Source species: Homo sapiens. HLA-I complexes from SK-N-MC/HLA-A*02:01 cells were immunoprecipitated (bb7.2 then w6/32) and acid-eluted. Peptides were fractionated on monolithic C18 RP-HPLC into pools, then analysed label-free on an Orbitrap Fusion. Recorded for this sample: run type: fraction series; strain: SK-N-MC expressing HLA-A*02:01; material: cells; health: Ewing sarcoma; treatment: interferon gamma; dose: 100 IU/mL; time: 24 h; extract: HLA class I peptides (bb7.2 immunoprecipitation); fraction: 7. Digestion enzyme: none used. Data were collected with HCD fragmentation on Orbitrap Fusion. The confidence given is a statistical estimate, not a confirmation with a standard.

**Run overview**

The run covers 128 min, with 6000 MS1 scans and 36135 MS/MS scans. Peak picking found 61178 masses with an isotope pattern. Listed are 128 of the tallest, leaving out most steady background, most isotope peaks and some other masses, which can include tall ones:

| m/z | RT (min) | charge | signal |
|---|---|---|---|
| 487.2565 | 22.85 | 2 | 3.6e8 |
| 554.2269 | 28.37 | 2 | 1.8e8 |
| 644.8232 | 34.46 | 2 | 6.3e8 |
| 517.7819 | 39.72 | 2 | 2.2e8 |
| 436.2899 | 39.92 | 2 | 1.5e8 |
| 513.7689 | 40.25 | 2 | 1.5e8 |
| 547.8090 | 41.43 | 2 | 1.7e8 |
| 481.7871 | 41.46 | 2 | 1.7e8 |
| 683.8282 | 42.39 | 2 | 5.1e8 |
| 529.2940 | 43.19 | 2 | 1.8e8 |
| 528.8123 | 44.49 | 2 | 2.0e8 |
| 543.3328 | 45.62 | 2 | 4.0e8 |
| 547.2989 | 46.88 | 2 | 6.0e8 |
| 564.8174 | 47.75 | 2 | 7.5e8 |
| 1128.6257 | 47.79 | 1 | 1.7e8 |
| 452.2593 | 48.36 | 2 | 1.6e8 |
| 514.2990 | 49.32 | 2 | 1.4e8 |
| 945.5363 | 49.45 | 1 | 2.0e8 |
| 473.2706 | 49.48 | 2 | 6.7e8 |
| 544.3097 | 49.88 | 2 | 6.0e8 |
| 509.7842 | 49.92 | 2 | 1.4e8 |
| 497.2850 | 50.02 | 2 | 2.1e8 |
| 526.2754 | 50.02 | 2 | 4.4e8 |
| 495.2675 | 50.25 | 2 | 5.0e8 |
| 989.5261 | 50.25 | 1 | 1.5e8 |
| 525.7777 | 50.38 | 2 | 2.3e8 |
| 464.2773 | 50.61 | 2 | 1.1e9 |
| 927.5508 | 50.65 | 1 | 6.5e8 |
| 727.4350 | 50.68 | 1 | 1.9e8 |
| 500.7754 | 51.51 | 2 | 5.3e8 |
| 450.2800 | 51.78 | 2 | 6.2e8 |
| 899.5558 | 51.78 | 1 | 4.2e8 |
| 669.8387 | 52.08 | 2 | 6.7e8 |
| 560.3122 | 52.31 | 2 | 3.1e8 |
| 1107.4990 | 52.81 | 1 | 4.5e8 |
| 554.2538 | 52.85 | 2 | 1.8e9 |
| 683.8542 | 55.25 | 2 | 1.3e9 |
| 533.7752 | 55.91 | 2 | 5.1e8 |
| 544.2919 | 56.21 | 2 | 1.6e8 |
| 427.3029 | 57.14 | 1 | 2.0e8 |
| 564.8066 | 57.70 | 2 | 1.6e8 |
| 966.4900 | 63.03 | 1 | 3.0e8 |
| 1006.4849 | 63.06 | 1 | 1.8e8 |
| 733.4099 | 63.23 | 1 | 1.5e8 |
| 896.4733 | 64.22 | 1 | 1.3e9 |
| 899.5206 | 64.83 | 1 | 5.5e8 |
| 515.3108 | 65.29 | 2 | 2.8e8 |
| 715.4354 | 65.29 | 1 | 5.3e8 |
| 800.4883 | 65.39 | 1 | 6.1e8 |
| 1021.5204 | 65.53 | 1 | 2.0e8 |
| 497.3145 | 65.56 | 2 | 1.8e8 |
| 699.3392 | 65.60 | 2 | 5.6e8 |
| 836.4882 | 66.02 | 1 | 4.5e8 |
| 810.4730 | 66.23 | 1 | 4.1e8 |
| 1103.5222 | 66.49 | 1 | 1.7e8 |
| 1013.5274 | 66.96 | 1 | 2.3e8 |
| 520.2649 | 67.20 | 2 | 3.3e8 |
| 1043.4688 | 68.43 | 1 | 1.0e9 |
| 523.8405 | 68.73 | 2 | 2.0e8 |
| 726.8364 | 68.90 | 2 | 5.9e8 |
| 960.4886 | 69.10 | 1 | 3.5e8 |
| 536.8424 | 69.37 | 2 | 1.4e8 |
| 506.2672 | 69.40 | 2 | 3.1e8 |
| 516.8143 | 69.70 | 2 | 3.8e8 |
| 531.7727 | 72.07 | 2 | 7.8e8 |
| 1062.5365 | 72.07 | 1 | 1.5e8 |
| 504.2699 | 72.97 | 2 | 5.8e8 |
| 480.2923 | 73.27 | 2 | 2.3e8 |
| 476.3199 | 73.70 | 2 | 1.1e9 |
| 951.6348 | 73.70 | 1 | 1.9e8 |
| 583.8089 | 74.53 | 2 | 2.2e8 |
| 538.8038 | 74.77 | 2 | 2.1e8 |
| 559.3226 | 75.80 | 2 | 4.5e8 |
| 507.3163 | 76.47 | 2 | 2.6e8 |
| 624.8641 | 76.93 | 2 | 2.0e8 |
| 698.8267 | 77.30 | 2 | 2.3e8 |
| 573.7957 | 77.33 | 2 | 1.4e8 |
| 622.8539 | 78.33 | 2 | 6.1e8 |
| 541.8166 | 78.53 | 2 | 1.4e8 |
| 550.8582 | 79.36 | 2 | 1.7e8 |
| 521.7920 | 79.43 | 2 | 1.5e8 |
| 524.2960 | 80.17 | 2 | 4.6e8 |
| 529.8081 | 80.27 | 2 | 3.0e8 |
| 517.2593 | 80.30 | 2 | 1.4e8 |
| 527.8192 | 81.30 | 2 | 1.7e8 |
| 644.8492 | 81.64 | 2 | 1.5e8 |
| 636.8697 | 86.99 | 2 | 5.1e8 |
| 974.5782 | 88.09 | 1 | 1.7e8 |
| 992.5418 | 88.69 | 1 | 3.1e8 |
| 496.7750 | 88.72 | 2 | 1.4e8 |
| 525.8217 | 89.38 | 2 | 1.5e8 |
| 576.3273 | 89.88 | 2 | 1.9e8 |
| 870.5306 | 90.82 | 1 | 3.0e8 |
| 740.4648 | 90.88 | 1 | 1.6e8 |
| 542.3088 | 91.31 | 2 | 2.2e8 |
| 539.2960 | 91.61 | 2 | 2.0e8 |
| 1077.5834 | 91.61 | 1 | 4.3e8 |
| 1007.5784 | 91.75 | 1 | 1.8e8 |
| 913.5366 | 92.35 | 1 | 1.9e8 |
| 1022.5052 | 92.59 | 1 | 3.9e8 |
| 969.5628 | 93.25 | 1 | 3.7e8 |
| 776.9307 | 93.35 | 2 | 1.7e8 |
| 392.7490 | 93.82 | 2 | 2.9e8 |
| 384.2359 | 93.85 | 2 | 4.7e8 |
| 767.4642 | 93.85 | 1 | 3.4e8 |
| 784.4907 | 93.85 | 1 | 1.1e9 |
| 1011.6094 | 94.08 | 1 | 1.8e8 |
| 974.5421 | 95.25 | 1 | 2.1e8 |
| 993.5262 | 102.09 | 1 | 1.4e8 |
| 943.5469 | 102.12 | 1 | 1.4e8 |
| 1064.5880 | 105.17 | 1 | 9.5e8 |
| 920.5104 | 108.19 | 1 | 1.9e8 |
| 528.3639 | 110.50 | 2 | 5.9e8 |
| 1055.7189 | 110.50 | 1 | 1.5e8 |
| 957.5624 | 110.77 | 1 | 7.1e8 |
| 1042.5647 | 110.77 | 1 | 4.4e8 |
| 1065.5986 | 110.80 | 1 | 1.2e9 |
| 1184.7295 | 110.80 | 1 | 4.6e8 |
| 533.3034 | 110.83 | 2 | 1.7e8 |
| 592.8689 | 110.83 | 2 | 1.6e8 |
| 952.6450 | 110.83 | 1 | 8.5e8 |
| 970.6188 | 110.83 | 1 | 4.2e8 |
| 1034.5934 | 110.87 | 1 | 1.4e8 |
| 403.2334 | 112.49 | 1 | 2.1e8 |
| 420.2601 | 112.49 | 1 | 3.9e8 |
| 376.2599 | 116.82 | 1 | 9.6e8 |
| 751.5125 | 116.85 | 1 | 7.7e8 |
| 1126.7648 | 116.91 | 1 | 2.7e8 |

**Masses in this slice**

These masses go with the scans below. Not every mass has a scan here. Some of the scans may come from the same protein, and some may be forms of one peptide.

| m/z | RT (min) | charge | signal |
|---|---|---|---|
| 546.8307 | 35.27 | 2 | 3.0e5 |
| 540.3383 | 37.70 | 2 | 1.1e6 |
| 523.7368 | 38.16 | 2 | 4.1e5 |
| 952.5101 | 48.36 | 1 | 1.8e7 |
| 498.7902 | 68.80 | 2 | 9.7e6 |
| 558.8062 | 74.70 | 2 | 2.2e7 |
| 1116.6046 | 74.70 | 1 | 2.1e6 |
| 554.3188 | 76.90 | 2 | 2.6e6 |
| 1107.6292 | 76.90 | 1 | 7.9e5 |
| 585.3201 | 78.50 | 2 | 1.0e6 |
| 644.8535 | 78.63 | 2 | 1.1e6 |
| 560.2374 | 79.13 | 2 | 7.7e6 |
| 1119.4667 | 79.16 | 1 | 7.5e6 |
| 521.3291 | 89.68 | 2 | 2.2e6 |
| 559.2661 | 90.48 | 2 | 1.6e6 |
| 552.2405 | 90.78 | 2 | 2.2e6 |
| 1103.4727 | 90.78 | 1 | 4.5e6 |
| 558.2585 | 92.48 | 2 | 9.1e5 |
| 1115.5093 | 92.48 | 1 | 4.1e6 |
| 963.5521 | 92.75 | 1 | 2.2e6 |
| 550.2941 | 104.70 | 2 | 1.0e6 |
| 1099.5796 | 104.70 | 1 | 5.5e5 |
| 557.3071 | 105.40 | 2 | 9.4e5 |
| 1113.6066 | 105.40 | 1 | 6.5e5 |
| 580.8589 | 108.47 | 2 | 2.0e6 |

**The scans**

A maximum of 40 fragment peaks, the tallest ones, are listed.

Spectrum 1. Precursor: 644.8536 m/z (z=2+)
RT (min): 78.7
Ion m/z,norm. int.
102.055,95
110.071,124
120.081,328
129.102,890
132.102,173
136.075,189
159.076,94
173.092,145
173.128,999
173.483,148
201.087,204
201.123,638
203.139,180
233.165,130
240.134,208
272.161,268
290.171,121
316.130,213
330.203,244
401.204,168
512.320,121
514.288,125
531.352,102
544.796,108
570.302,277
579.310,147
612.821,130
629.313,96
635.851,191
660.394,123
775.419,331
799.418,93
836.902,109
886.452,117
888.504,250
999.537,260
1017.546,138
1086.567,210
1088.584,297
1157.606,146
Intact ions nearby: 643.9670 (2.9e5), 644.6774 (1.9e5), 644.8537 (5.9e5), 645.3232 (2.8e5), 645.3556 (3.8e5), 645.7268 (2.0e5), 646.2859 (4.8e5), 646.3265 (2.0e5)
Matched peaks: 132.102 = y1, 203.139 = y2, 290.171 = y3, 531.352 = y5, 660.394 = y6, 775.419 = y7, 888.504 = y8, 1017.546 = y9, 1088.584 = y10, 544.796 = y10++, 201.123 = b2, 272.161 = b3, 401.204 = b4, 514.288 = b5, 629.313 = b6, 886.452 = b8, 999.537 = b9, 1086.567 = b10, 1157.606 = b11, 579.310 = b11++, 570.302 = b11-H2O++, 173.128 = a2, 635.851 = precursor-H2O++, 159.076 = internal SA, 173.092 = internal AE-CO, 201.087 = internal AE, 102.055 = imm(E)
Top hit: SLAELDEKISAL
Confidence: 0.99
Other possibilities: nothing close
From: MAP3K12-binding inhibitory protein 1 (MBIP, Q9NS73)

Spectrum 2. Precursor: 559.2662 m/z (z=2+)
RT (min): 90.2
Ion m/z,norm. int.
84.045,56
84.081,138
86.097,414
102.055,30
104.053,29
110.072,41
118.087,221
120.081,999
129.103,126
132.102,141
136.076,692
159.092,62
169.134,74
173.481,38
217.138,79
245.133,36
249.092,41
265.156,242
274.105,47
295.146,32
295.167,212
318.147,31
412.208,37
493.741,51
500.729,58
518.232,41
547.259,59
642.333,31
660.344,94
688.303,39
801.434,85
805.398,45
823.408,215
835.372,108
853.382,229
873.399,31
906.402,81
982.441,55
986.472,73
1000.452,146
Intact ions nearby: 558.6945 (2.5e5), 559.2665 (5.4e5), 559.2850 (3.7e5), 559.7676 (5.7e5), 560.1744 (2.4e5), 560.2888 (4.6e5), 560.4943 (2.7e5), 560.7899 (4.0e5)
Matched peaks: 118.087 = y1, 265.156 = y2, 873.399 = y8, 245.133 = b2, 518.232 = b5, 853.382 = b8, 1000.452 = b9, 688.303 = b7-H2O, 835.372 = b8-H2O, 982.441 = b9-H2O, 217.138 = a2, 274.105 = internal SGE, 295.146 = internal FF, 84.045 = imm(E-H2O), 86.097 = imm(L/I), 102.055 = imm(E), 104.053 = imm(M), 120.081 = imm(F)
Top hit: IMSGESTFFV
Confidence: 0.90
Other possibilities: nothing close
From: DNA mismatch repair protein Msh6 (MSH6, P52701)

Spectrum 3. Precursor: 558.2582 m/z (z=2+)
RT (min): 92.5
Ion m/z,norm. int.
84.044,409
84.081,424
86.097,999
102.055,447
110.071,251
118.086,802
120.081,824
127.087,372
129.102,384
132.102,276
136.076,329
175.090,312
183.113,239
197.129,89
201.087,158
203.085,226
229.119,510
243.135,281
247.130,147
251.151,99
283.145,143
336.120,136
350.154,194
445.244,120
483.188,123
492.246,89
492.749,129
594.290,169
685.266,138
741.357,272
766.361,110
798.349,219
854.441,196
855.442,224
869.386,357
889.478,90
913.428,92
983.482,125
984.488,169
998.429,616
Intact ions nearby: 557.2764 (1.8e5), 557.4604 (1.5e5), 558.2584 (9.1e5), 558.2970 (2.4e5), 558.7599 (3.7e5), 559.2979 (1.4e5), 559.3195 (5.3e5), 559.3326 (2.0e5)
Matched peaks: 118.086 = y1, 247.130 = y2, 766.361 = y7, 913.428 = y8, 203.085 = b2, 350.154 = b3, 685.266 = b6, 798.349 = b7, 869.386 = b8, 998.429 = b9, 229.119 = y2-H2O, 175.090 = a2, 201.087 = internal AE, 336.120 = internal YGD, 483.188 = internal FYGD, 84.044 = imm(E-H2O), 86.097 = imm(L/I), 102.055 = imm(E), 120.081 = imm(F), 136.076 = imm(Y)
Top hit: AMFYGDLAEV
Confidence: 0.99
Other possibilities: nothing close
From: BTB/POZ domain-containing protein 6 (BTBD6, Q96KE9)

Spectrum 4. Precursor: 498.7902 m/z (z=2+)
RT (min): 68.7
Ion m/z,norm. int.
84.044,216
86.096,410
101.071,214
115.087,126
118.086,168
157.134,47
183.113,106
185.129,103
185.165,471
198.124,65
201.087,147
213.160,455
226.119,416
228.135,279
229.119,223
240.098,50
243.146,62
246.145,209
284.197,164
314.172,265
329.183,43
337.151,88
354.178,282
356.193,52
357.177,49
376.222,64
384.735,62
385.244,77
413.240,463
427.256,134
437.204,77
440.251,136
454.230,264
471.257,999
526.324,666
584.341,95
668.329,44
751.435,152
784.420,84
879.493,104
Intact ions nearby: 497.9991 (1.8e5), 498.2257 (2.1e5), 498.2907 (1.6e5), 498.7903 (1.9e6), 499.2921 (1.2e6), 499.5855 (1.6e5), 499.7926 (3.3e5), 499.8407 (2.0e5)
Matched peaks: 118.086 = y1, 246.145 = y2, 471.257 = y4, 584.341 = y5, 784.420 = y7, 213.160 = b2, 284.197 = b3, 413.240 = b4, 526.324 = b5, 751.435 = b7, 879.493 = b8, 228.135 = y2-H2O, 229.119 = y2-NH3, 356.193 = y3-H2O, 357.177 = y3-NH3, 454.230 = y4-NH3, 185.165 = a2, 385.244 = a4, 157.134 = internal LA-CO, 185.129 = internal LA, 198.124 = internal PQ-CO, 201.087 = internal AE, 226.119 = internal PQ, 314.172 = internal LAE, 354.178 = internal PQQ, 427.256 = internal LAEI, 84.044 = imm(E-H2O), 86.096 = imm(L/I), 101.071 = imm(Q)
Top hit: VLAEIPQQV
Confidence: 0.75
Other possibilities: VLAELPQQV (confidence 0.25)
The I/L forms fit the peaks equally well.
From: Copine-3 (CPNE3, O75131) (or a close relative)

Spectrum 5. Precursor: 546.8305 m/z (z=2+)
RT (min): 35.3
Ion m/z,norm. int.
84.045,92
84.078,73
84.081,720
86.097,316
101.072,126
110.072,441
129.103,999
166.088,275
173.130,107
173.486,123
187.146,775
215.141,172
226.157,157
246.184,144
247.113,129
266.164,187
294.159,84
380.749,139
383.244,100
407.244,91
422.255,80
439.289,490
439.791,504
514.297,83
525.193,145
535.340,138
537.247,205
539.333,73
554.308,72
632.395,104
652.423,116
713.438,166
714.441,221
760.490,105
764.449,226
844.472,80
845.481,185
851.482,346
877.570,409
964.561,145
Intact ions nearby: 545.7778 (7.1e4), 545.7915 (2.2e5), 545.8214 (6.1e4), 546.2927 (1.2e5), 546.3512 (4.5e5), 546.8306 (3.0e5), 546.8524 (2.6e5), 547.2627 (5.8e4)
Matched peaks: 554.308 = y4, 764.449 = y6, 851.482 = y7, 964.561 = y8, 84.045 = imm(E-H2O), 84.081 = imm(K-NH3), 86.097 = imm(L/I), 110.072 = imm(H)
Top hit: KLSPLHERI
Confidence: 0.90
Other possibilities: nothing close
From: Proteasome subunit beta type-9 (PSMB9, P28065)

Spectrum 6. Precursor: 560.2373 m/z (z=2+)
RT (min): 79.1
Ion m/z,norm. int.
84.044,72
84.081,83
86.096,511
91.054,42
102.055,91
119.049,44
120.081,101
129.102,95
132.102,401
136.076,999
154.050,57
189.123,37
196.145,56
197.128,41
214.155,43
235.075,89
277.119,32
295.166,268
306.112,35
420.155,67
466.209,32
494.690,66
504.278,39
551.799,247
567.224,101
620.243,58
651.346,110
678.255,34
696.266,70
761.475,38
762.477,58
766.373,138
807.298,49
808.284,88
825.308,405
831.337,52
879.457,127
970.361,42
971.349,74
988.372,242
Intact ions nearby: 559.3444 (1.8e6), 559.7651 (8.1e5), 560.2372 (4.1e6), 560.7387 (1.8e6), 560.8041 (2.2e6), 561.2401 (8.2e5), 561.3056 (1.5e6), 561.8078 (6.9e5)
Matched peaks: 132.102 = y1, 295.166 = y2, 235.075 = b2, 306.112 = b3, 420.155 = b4, 567.224 = b5, 696.266 = b6, 825.308 = b7, 988.372 = b8, 678.255 = b6-H2O, 807.298 = b7-H2O, 808.284 = b7-NH3, 970.361 = b8-H2O, 971.349 = b8-NH3, 277.119 = internal FE, 84.044 = imm(E-H2O), 86.096 = imm(L/I), 102.055 = imm(E), 120.081 = imm(F), 136.076 = imm(Y)
Top hit: SM[+15.9949]ANFEEYI
Confidence: 0.99
Other possibilities: nothing close
From: DNA mismatch repair protein Msh6 (MSH6, P52701)
Probable co-eluting peptide: QLLDFERSL [z=2] - 504.278 = y4, 651.346 = y5, 766.373 = y6, 879.457 = y7

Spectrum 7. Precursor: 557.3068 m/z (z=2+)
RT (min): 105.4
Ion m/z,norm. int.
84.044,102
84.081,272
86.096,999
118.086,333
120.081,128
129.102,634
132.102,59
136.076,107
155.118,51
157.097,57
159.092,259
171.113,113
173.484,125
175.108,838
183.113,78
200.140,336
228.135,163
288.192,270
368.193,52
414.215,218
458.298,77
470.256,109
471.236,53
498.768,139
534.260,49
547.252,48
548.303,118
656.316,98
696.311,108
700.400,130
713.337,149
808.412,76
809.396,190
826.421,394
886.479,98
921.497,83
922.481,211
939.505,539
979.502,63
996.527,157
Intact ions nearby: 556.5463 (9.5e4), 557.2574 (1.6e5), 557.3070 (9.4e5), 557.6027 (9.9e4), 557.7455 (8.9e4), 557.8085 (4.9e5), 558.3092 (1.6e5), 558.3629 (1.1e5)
Matched peaks: 118.086 = y1, 175.108 = y2, 288.192 = y3, 458.298 = y5, 700.400 = y8, 886.479 = y9, 228.135 = b2, 414.215 = b3, 471.236 = b4, 656.316 = b6, 713.337 = b7, 826.421 = b8, 939.505 = b9, 996.527 = b10, 157.097 = y2-H2O, 696.311 = b7-NH3, 808.412 = b8-H2O, 809.396 = b8-NH3, 921.497 = b9-H2O, 922.481 = b9-NH3, 979.502 = b10-NH3, 200.140 = a2, 548.303 = precursor-H2O++, 171.113 = internal GL, 84.044 = imm(Q-NH3), 86.096 = imm(L/I), 159.092 = imm(W)
Top hit: NLWGGQGLLGV
Confidence: 0.99
Other possibilities: nothing close
From: Golgi reassembly-stacking protein 2 (GORASP2, Q9H8Y8)

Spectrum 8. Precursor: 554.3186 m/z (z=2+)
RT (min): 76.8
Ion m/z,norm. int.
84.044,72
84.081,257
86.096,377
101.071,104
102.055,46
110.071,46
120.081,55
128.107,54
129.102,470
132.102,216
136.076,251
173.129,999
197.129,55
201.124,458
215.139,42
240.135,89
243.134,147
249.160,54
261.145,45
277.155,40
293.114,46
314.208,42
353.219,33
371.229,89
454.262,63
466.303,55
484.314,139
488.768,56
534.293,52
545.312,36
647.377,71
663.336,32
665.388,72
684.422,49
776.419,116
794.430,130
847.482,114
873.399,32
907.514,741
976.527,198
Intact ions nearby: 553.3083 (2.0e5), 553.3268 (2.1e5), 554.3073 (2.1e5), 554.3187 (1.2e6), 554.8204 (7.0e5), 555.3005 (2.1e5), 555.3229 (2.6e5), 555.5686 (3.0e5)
Matched peaks: 132.102 = y1, 261.145 = y2, 665.388 = y5, 794.430 = y6, 907.514 = y7, 454.262 = y7++, 201.124 = b2, 314.208 = b3, 976.527 = b8, 488.768 = b8++, 243.134 = y2-H2O, 647.377 = y5-H2O, 776.419 = y6-H2O, 173.129 = a2, 545.312 = precursor-H2O++, 249.160 = internal IY-CO, 277.155 = internal IY, 293.114 = internal YE, 353.219 = internal LEK-H2O, 371.229 = internal LEK, 484.314 = internal LEKI, 534.293 = internal EKIY, 84.044 = imm(E-H2O), 84.081 = imm(K-NH3), 86.096 = imm(L/I), 102.055 = imm(E), 136.076 = imm(Y)
Top hit: TVLEKIYEL
Confidence: 0.99
Other possibilities: nothing close
From: Eukaryotic translation initiation factor 4E type 3 (EIF4E3, Q8N5X7)

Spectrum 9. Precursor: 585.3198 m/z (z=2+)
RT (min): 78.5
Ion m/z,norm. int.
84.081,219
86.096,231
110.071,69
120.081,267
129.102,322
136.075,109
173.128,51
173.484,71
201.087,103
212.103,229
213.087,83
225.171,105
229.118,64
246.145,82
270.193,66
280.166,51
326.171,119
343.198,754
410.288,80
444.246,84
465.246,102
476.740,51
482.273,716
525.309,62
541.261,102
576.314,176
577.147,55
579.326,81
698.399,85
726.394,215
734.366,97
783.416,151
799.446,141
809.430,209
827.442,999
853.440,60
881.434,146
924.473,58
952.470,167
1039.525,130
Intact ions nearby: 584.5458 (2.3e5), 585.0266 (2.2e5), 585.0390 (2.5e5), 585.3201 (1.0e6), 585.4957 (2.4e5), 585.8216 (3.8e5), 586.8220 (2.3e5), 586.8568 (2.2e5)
Matched peaks: 246.145 = y2, 343.198 = y3, 444.246 = y4, 270.193 = b2, 482.273 = b4, 579.326 = b5, 726.394 = b6, 827.442 = b7, 229.118 = y2-NH3, 326.171 = y3-NH3, 465.246 = b4-NH3, 809.430 = b7-H2O, 698.399 = a6, 799.446 = a7, 576.314 = precursor-H2O++, 212.103 = internal PN, 213.087 = internal PD, 86.096 = imm(L/I), 120.081 = imm(F)
Top hit: RLPDPFTPNL
Confidence: 0.99
Other possibilities: nothing close
From: CCR4-NOT transcription complex subunit 1 (CNOT1, A5YKK6)

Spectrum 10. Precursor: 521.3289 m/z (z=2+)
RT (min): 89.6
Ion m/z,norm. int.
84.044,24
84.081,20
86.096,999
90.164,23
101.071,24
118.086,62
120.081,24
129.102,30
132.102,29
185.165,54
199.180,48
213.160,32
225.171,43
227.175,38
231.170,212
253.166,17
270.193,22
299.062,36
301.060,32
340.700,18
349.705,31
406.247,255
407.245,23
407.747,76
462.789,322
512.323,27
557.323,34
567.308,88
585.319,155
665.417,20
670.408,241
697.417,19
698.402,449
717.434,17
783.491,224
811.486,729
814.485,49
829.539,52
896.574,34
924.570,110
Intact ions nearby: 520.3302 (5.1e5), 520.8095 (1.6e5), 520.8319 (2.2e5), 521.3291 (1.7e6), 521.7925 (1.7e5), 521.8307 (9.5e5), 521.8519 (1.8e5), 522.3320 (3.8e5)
Matched peaks: 118.086 = y1, 231.170 = y2, 270.193 = b2, 585.319 = b5, 698.402 = b6, 349.705 = b6++, 811.486 = b7, 406.247 = b7++, 924.570 = b8, 462.789 = b8++, 213.160 = y2-H2O, 253.166 = b2-NH3, 567.308 = b5-H2O, 340.700 = b6-H2O++, 557.323 = a5, 670.408 = a6, 783.491 = a7, 896.574 = a8, 512.323 = precursor-H2O++, 199.180 = internal II-CO, 227.175 = internal II, 86.096 = imm(L/I)
Top hit: RLPMSIIIV
Confidence: 0.99
Other possibilities: nothing close
From: Copine-3 (CPNE3, O75131) (or a close relative)

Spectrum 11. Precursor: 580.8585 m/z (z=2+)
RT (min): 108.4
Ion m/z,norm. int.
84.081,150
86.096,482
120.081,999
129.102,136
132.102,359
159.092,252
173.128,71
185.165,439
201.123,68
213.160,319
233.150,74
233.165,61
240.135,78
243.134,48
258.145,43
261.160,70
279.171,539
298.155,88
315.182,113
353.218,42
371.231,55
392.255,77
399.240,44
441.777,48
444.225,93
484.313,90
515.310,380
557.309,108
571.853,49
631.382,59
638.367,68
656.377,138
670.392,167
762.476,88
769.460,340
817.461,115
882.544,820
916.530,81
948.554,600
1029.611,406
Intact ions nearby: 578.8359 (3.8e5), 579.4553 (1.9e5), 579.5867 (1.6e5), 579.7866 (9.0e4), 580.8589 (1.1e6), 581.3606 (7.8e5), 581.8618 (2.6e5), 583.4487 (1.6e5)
Matched peaks: 132.102 = y1, 279.171 = y2, 392.255 = y3, 762.476 = y6, 948.554 = y7, 213.160 = b2, 399.240 = b3, 656.377 = b5, 769.460 = b6, 882.544 = b7, 441.777 = b7++, 1029.611 = b8, 515.310 = b8++, 261.160 = y2-H2O, 638.367 = b5-H2O, 185.165 = a2, 571.853 = precursor-H2O++, 240.135 = internal KE-H2O, 243.134 = internal EI, 258.145 = internal KE, 315.182 = internal WK, 353.218 = internal KEI-H2O, 371.231 = internal KEI, 444.225 = internal WKE, 484.313 = internal KEIL, 557.309 = internal LWKE, 84.081 = imm(K-NH3), 86.096 = imm(L/I), 120.081 = imm(F), 159.092 = imm(W)
Top hit: VLWKEILFL
Confidence: 0.99
Other possibilities: nothing close
From: Protein GPR108 (GPR108, Q9NPR9)

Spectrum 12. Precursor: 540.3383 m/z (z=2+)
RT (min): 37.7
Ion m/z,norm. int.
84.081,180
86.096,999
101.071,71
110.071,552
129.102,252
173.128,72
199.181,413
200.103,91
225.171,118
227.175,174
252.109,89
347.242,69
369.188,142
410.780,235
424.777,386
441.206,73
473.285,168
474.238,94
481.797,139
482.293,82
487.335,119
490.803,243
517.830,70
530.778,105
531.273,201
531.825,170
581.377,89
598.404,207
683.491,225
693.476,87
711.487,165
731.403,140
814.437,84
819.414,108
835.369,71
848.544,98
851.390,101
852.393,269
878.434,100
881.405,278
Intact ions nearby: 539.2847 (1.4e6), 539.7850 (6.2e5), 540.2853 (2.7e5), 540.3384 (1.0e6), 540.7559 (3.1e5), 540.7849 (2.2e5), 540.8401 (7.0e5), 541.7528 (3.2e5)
Matched peaks: 369.188 = y3, 598.404 = b5, 711.487 = b6, 848.544 = b7, 424.777 = b7++, 481.797 = b8++, 581.377 = b5-NH3, 693.476 = b6-H2O, 347.242 = b6-H2O++, 473.285 = b8-NH3++, 683.491 = a6, 531.825 = precursor-NH3++, 199.181 = internal LL-CO, 227.175 = internal LL, 252.109 = internal HN, 84.081 = imm(K-NH3), 86.096 = imm(L/I), 110.071 = imm(H)
Top hit: RLLSKIHNV
Confidence: 0.99
Other possibilities: nothing close
From: DNA mismatch repair protein Msh6 (MSH6, P52701)

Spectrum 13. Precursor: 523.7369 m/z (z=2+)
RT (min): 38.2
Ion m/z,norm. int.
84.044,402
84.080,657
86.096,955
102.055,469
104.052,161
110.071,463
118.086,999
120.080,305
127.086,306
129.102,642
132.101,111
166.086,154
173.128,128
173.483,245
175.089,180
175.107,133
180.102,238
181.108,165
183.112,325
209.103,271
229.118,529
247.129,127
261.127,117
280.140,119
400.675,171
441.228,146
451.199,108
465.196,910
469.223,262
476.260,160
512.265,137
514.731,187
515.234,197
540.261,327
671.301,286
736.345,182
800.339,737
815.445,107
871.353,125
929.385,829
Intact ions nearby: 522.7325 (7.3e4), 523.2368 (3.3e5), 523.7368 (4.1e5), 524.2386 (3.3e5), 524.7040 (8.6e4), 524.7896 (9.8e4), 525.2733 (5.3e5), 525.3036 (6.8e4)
Matched peaks: 118.086 = y1, 247.129 = y2, 261.127 = b2, 469.223 = b4, 540.261 = b5, 671.301 = b6, 800.339 = b7, 400.675 = b7++, 929.385 = b8, 465.196 = b8++, 229.118 = y2-H2O, 476.260 = b5-CH4SO, 736.345 = b7-CH4SO, 441.228 = a4, 512.265 = a5, 514.731 = precursor-H2O++, 181.108 = internal AH-CO, 209.103 = internal AH, 280.140 = internal AHA, 84.044 = imm(E-H2O), 86.096 = imm(L/I), 102.055 = imm(E), 104.052 = imm(M), 110.071 = imm(H), 515.234 = precursor-H2O++ isotope
Top hit: LM[+15.9949]AHAMEEV
Confidence: 0.99
Other possibilities: nothing close
From: KH domain-containing, RNA-binding, signal transduction-associated protein 1 (KHDRBS1, Q07666)

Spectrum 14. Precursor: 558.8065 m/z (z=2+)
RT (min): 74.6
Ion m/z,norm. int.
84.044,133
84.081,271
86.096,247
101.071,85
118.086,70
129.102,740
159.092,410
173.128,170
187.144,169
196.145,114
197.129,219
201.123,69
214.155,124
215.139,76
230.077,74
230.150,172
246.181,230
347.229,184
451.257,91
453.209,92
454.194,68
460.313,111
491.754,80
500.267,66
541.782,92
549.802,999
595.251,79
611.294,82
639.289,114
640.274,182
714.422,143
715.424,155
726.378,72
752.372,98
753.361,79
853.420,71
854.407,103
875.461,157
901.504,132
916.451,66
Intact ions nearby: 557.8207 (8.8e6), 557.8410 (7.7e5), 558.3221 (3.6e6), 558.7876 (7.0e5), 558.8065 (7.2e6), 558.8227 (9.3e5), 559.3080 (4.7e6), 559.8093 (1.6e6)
Matched peaks: 118.086 = y1, 246.181 = y2, 347.229 = y3, 460.313 = y4, 875.461 = y7, 500.267 = b8++, 453.209 = b4-H2O, 454.194 = b4-NH3, 639.289 = b5-H2O, 640.274 = b5-NH3, 752.372 = b6-H2O, 753.361 = b6-NH3, 853.420 = b7-H2O, 854.407 = b7-NH3, 491.754 = b8-NH3++, 101.071 = a1, 214.155 = a2, 549.802 = precursor-H2O++, 187.144 = internal LT-CO, 197.129 = internal LT-H2O, 215.139 = internal LT, 230.077 = internal DN, 230.150 = internal TK, 84.044 = imm(Q-NH3), 84.081 = imm(K-NH3), 86.096 = imm(L/I), 159.092 = imm(W)
Top hit: QLDNWLTKV
Confidence: 0.99
Other possibilities: nothing close
From: AF4/FMR2 family member 1 (AFF1, P51825)

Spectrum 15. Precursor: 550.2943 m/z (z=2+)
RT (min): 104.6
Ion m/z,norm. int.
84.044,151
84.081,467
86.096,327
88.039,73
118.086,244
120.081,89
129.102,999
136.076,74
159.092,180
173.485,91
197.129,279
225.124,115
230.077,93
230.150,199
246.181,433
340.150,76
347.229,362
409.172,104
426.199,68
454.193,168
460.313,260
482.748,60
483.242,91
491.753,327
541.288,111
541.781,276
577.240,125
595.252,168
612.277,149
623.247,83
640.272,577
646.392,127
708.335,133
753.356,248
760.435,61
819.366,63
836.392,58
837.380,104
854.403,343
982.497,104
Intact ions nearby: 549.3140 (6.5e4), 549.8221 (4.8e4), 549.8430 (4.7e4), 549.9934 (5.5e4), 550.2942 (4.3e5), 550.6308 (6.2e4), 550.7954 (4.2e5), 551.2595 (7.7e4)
Relative to scan 14, this peptide measures about 17.02 Da lighter. Shared peaks include scan 14's y1, y2, y3 and y4. Moved by the same mass, divided by the ion's charge: that scan's b8++ to 491.753.
Matched peaks: 118.086 = y1, 246.181 = y2, 347.229 = y3, 460.313 = y4, 646.392 = y5, 760.435 = y6, 225.124 = b2, 340.150 = b3, 454.193 = b4, 640.272 = b5, 753.356 = b6, 854.403 = b7, 982.497 = b8, 491.753 = b8++, 623.247 = b5-NH3, 836.392 = b7-H2O, 837.380 = b7-NH3, 482.748 = b8-H2O++, 483.242 = b8-NH3++, 84.044 = a1, 197.129 = a2, 426.199 = a4, 612.277 = a5, 541.288 = precursor-H2O++, 541.781 = precursor-NH3++, 230.077 = internal DN, 230.150 = internal TK, 84.081 = imm(K-NH3), 86.096 = imm(L/I), 88.039 = imm(D), 159.092 = imm(W)
Top hit: [-17.0265]-QLDNWLTKV
Confidence: 0.99
Other possibilities: nothing close
From: AF4/FMR2 family member 1 (AFF1, P51825)

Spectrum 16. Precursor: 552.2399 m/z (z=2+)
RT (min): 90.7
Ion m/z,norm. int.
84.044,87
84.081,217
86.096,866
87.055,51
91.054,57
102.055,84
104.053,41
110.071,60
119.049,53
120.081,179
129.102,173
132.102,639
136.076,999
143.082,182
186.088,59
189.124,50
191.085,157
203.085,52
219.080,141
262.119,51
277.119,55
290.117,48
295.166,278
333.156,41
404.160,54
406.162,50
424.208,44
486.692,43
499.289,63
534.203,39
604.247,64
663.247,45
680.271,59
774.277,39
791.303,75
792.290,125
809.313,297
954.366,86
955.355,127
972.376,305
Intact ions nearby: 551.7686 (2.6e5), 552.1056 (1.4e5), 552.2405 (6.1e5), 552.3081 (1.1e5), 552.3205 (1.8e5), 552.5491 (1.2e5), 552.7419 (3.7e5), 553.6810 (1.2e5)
Against scan 6, this peptide measures about 15.99 Da lighter. The peaks in common include that scan's y1 and y2. Moved by the same mass: scan 6's b2 to 219.080, b3 to 290.117, b4 to 404.160, b6 to 680.271, b7 to 809.313.
Matched peaks: 132.102 = y1, 295.166 = y2, 424.208 = y3, 219.080 = b2, 290.117 = b3, 404.160 = b4, 680.271 = b6, 809.313 = b7, 972.376 = b8, 534.203 = b5-NH3, 663.247 = b6-NH3, 791.303 = b7-H2O, 792.290 = b7-NH3, 954.366 = b8-H2O, 955.355 = b8-NH3, 191.085 = a2, 262.119 = a3, 186.088 = internal AN, 203.085 = internal MA, 277.119 = internal FE, 333.156 = internal ANF, 406.162 = internal FEE, 84.044 = imm(E-H2O), 86.096 = imm(L/I), 87.055 = imm(N), 102.055 = imm(E), 104.053 = imm(M), 120.081 = imm(F), 136.076 = imm(Y)
Top hit: SMANFEEYI
Confidence: 0.99
Other possibilities: nothing close
From: DNA mismatch repair protein Msh6 (MSH6, P52701)

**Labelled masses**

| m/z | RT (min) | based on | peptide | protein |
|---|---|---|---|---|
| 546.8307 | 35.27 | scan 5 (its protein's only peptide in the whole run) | KLSPLHERI | PSMB9 (rests on one peptide) |
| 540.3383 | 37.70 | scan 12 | RLLSKIHNV | MSH6 |
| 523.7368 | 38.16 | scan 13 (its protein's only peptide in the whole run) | LM[+15.9949]AHAMEEV | KHDRBS1 (rests on one peptide) |
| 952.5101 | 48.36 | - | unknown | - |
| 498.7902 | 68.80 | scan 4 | VLAEIPQQV (I or L uncertain) | CPNE3 (or a close relative) |
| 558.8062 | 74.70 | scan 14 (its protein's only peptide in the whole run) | QLDNWLTKV | AFF1 (rests on one peptide) |
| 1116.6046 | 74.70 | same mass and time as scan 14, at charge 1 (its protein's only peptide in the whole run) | QLDNWLTKV | AFF1 (rests on one peptide) |
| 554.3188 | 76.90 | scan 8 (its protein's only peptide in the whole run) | TVLEKIYEL | EIF4E3 (rests on one peptide) |
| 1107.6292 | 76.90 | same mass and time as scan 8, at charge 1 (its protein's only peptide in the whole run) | TVLEKIYEL | EIF4E3 (rests on one peptide) |
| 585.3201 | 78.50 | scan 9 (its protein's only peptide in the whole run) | RLPDPFTPNL | CNOT1 (rests on one peptide) |
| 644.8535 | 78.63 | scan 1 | SLAELDEKISAL | MBIP |
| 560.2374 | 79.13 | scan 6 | SM[+15.9949]ANFEEYI | MSH6 |
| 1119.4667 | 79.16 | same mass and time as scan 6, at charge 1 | SM[+15.9949]ANFEEYI | MSH6 |
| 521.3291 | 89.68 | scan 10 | RLPMSIIIV | CPNE3 (or a close relative) |
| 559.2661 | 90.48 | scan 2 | IMSGESTFFV | MSH6 |
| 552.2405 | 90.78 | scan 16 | SMANFEEYI | MSH6 |
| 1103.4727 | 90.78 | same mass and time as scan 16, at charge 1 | SMANFEEYI | MSH6 |
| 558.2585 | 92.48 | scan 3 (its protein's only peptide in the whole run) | AMFYGDLAEV | BTBD6 (rests on one peptide) |
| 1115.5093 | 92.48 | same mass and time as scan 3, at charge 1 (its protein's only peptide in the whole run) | AMFYGDLAEV | BTBD6 (rests on one peptide) |
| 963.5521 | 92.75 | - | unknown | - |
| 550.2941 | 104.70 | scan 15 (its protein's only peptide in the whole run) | [-17.0265]-QLDNWLTKV | AFF1 (rests on one peptide) |
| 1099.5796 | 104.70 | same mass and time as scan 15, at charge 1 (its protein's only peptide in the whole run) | [-17.0265]-QLDNWLTKV | AFF1 (rests on one peptide) |
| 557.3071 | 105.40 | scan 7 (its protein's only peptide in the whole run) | NLWGGQGLLGV | GORASP2 (rests on one peptide) |
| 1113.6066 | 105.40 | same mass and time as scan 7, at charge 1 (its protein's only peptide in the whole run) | NLWGGQGLLGV | GORASP2 (rests on one peptide) |
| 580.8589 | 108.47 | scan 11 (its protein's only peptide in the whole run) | VLWKEILFL | GPR108 (rests on one peptide) |

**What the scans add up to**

- Scans 2, 6, 12 and 16: 3 peptides of DNA mismatch repair protein Msh6 (MSH6, P52701). These scans cover residues 702-710, 820-828 and 1183-1192 of its 1360 residues.
- Scans 4 and 10: 2 peptides of Copine-3 (CPNE3, O75131). These scans cover residues 446-454 and 507-515 of its 537 residues. Each could also come from a close relative.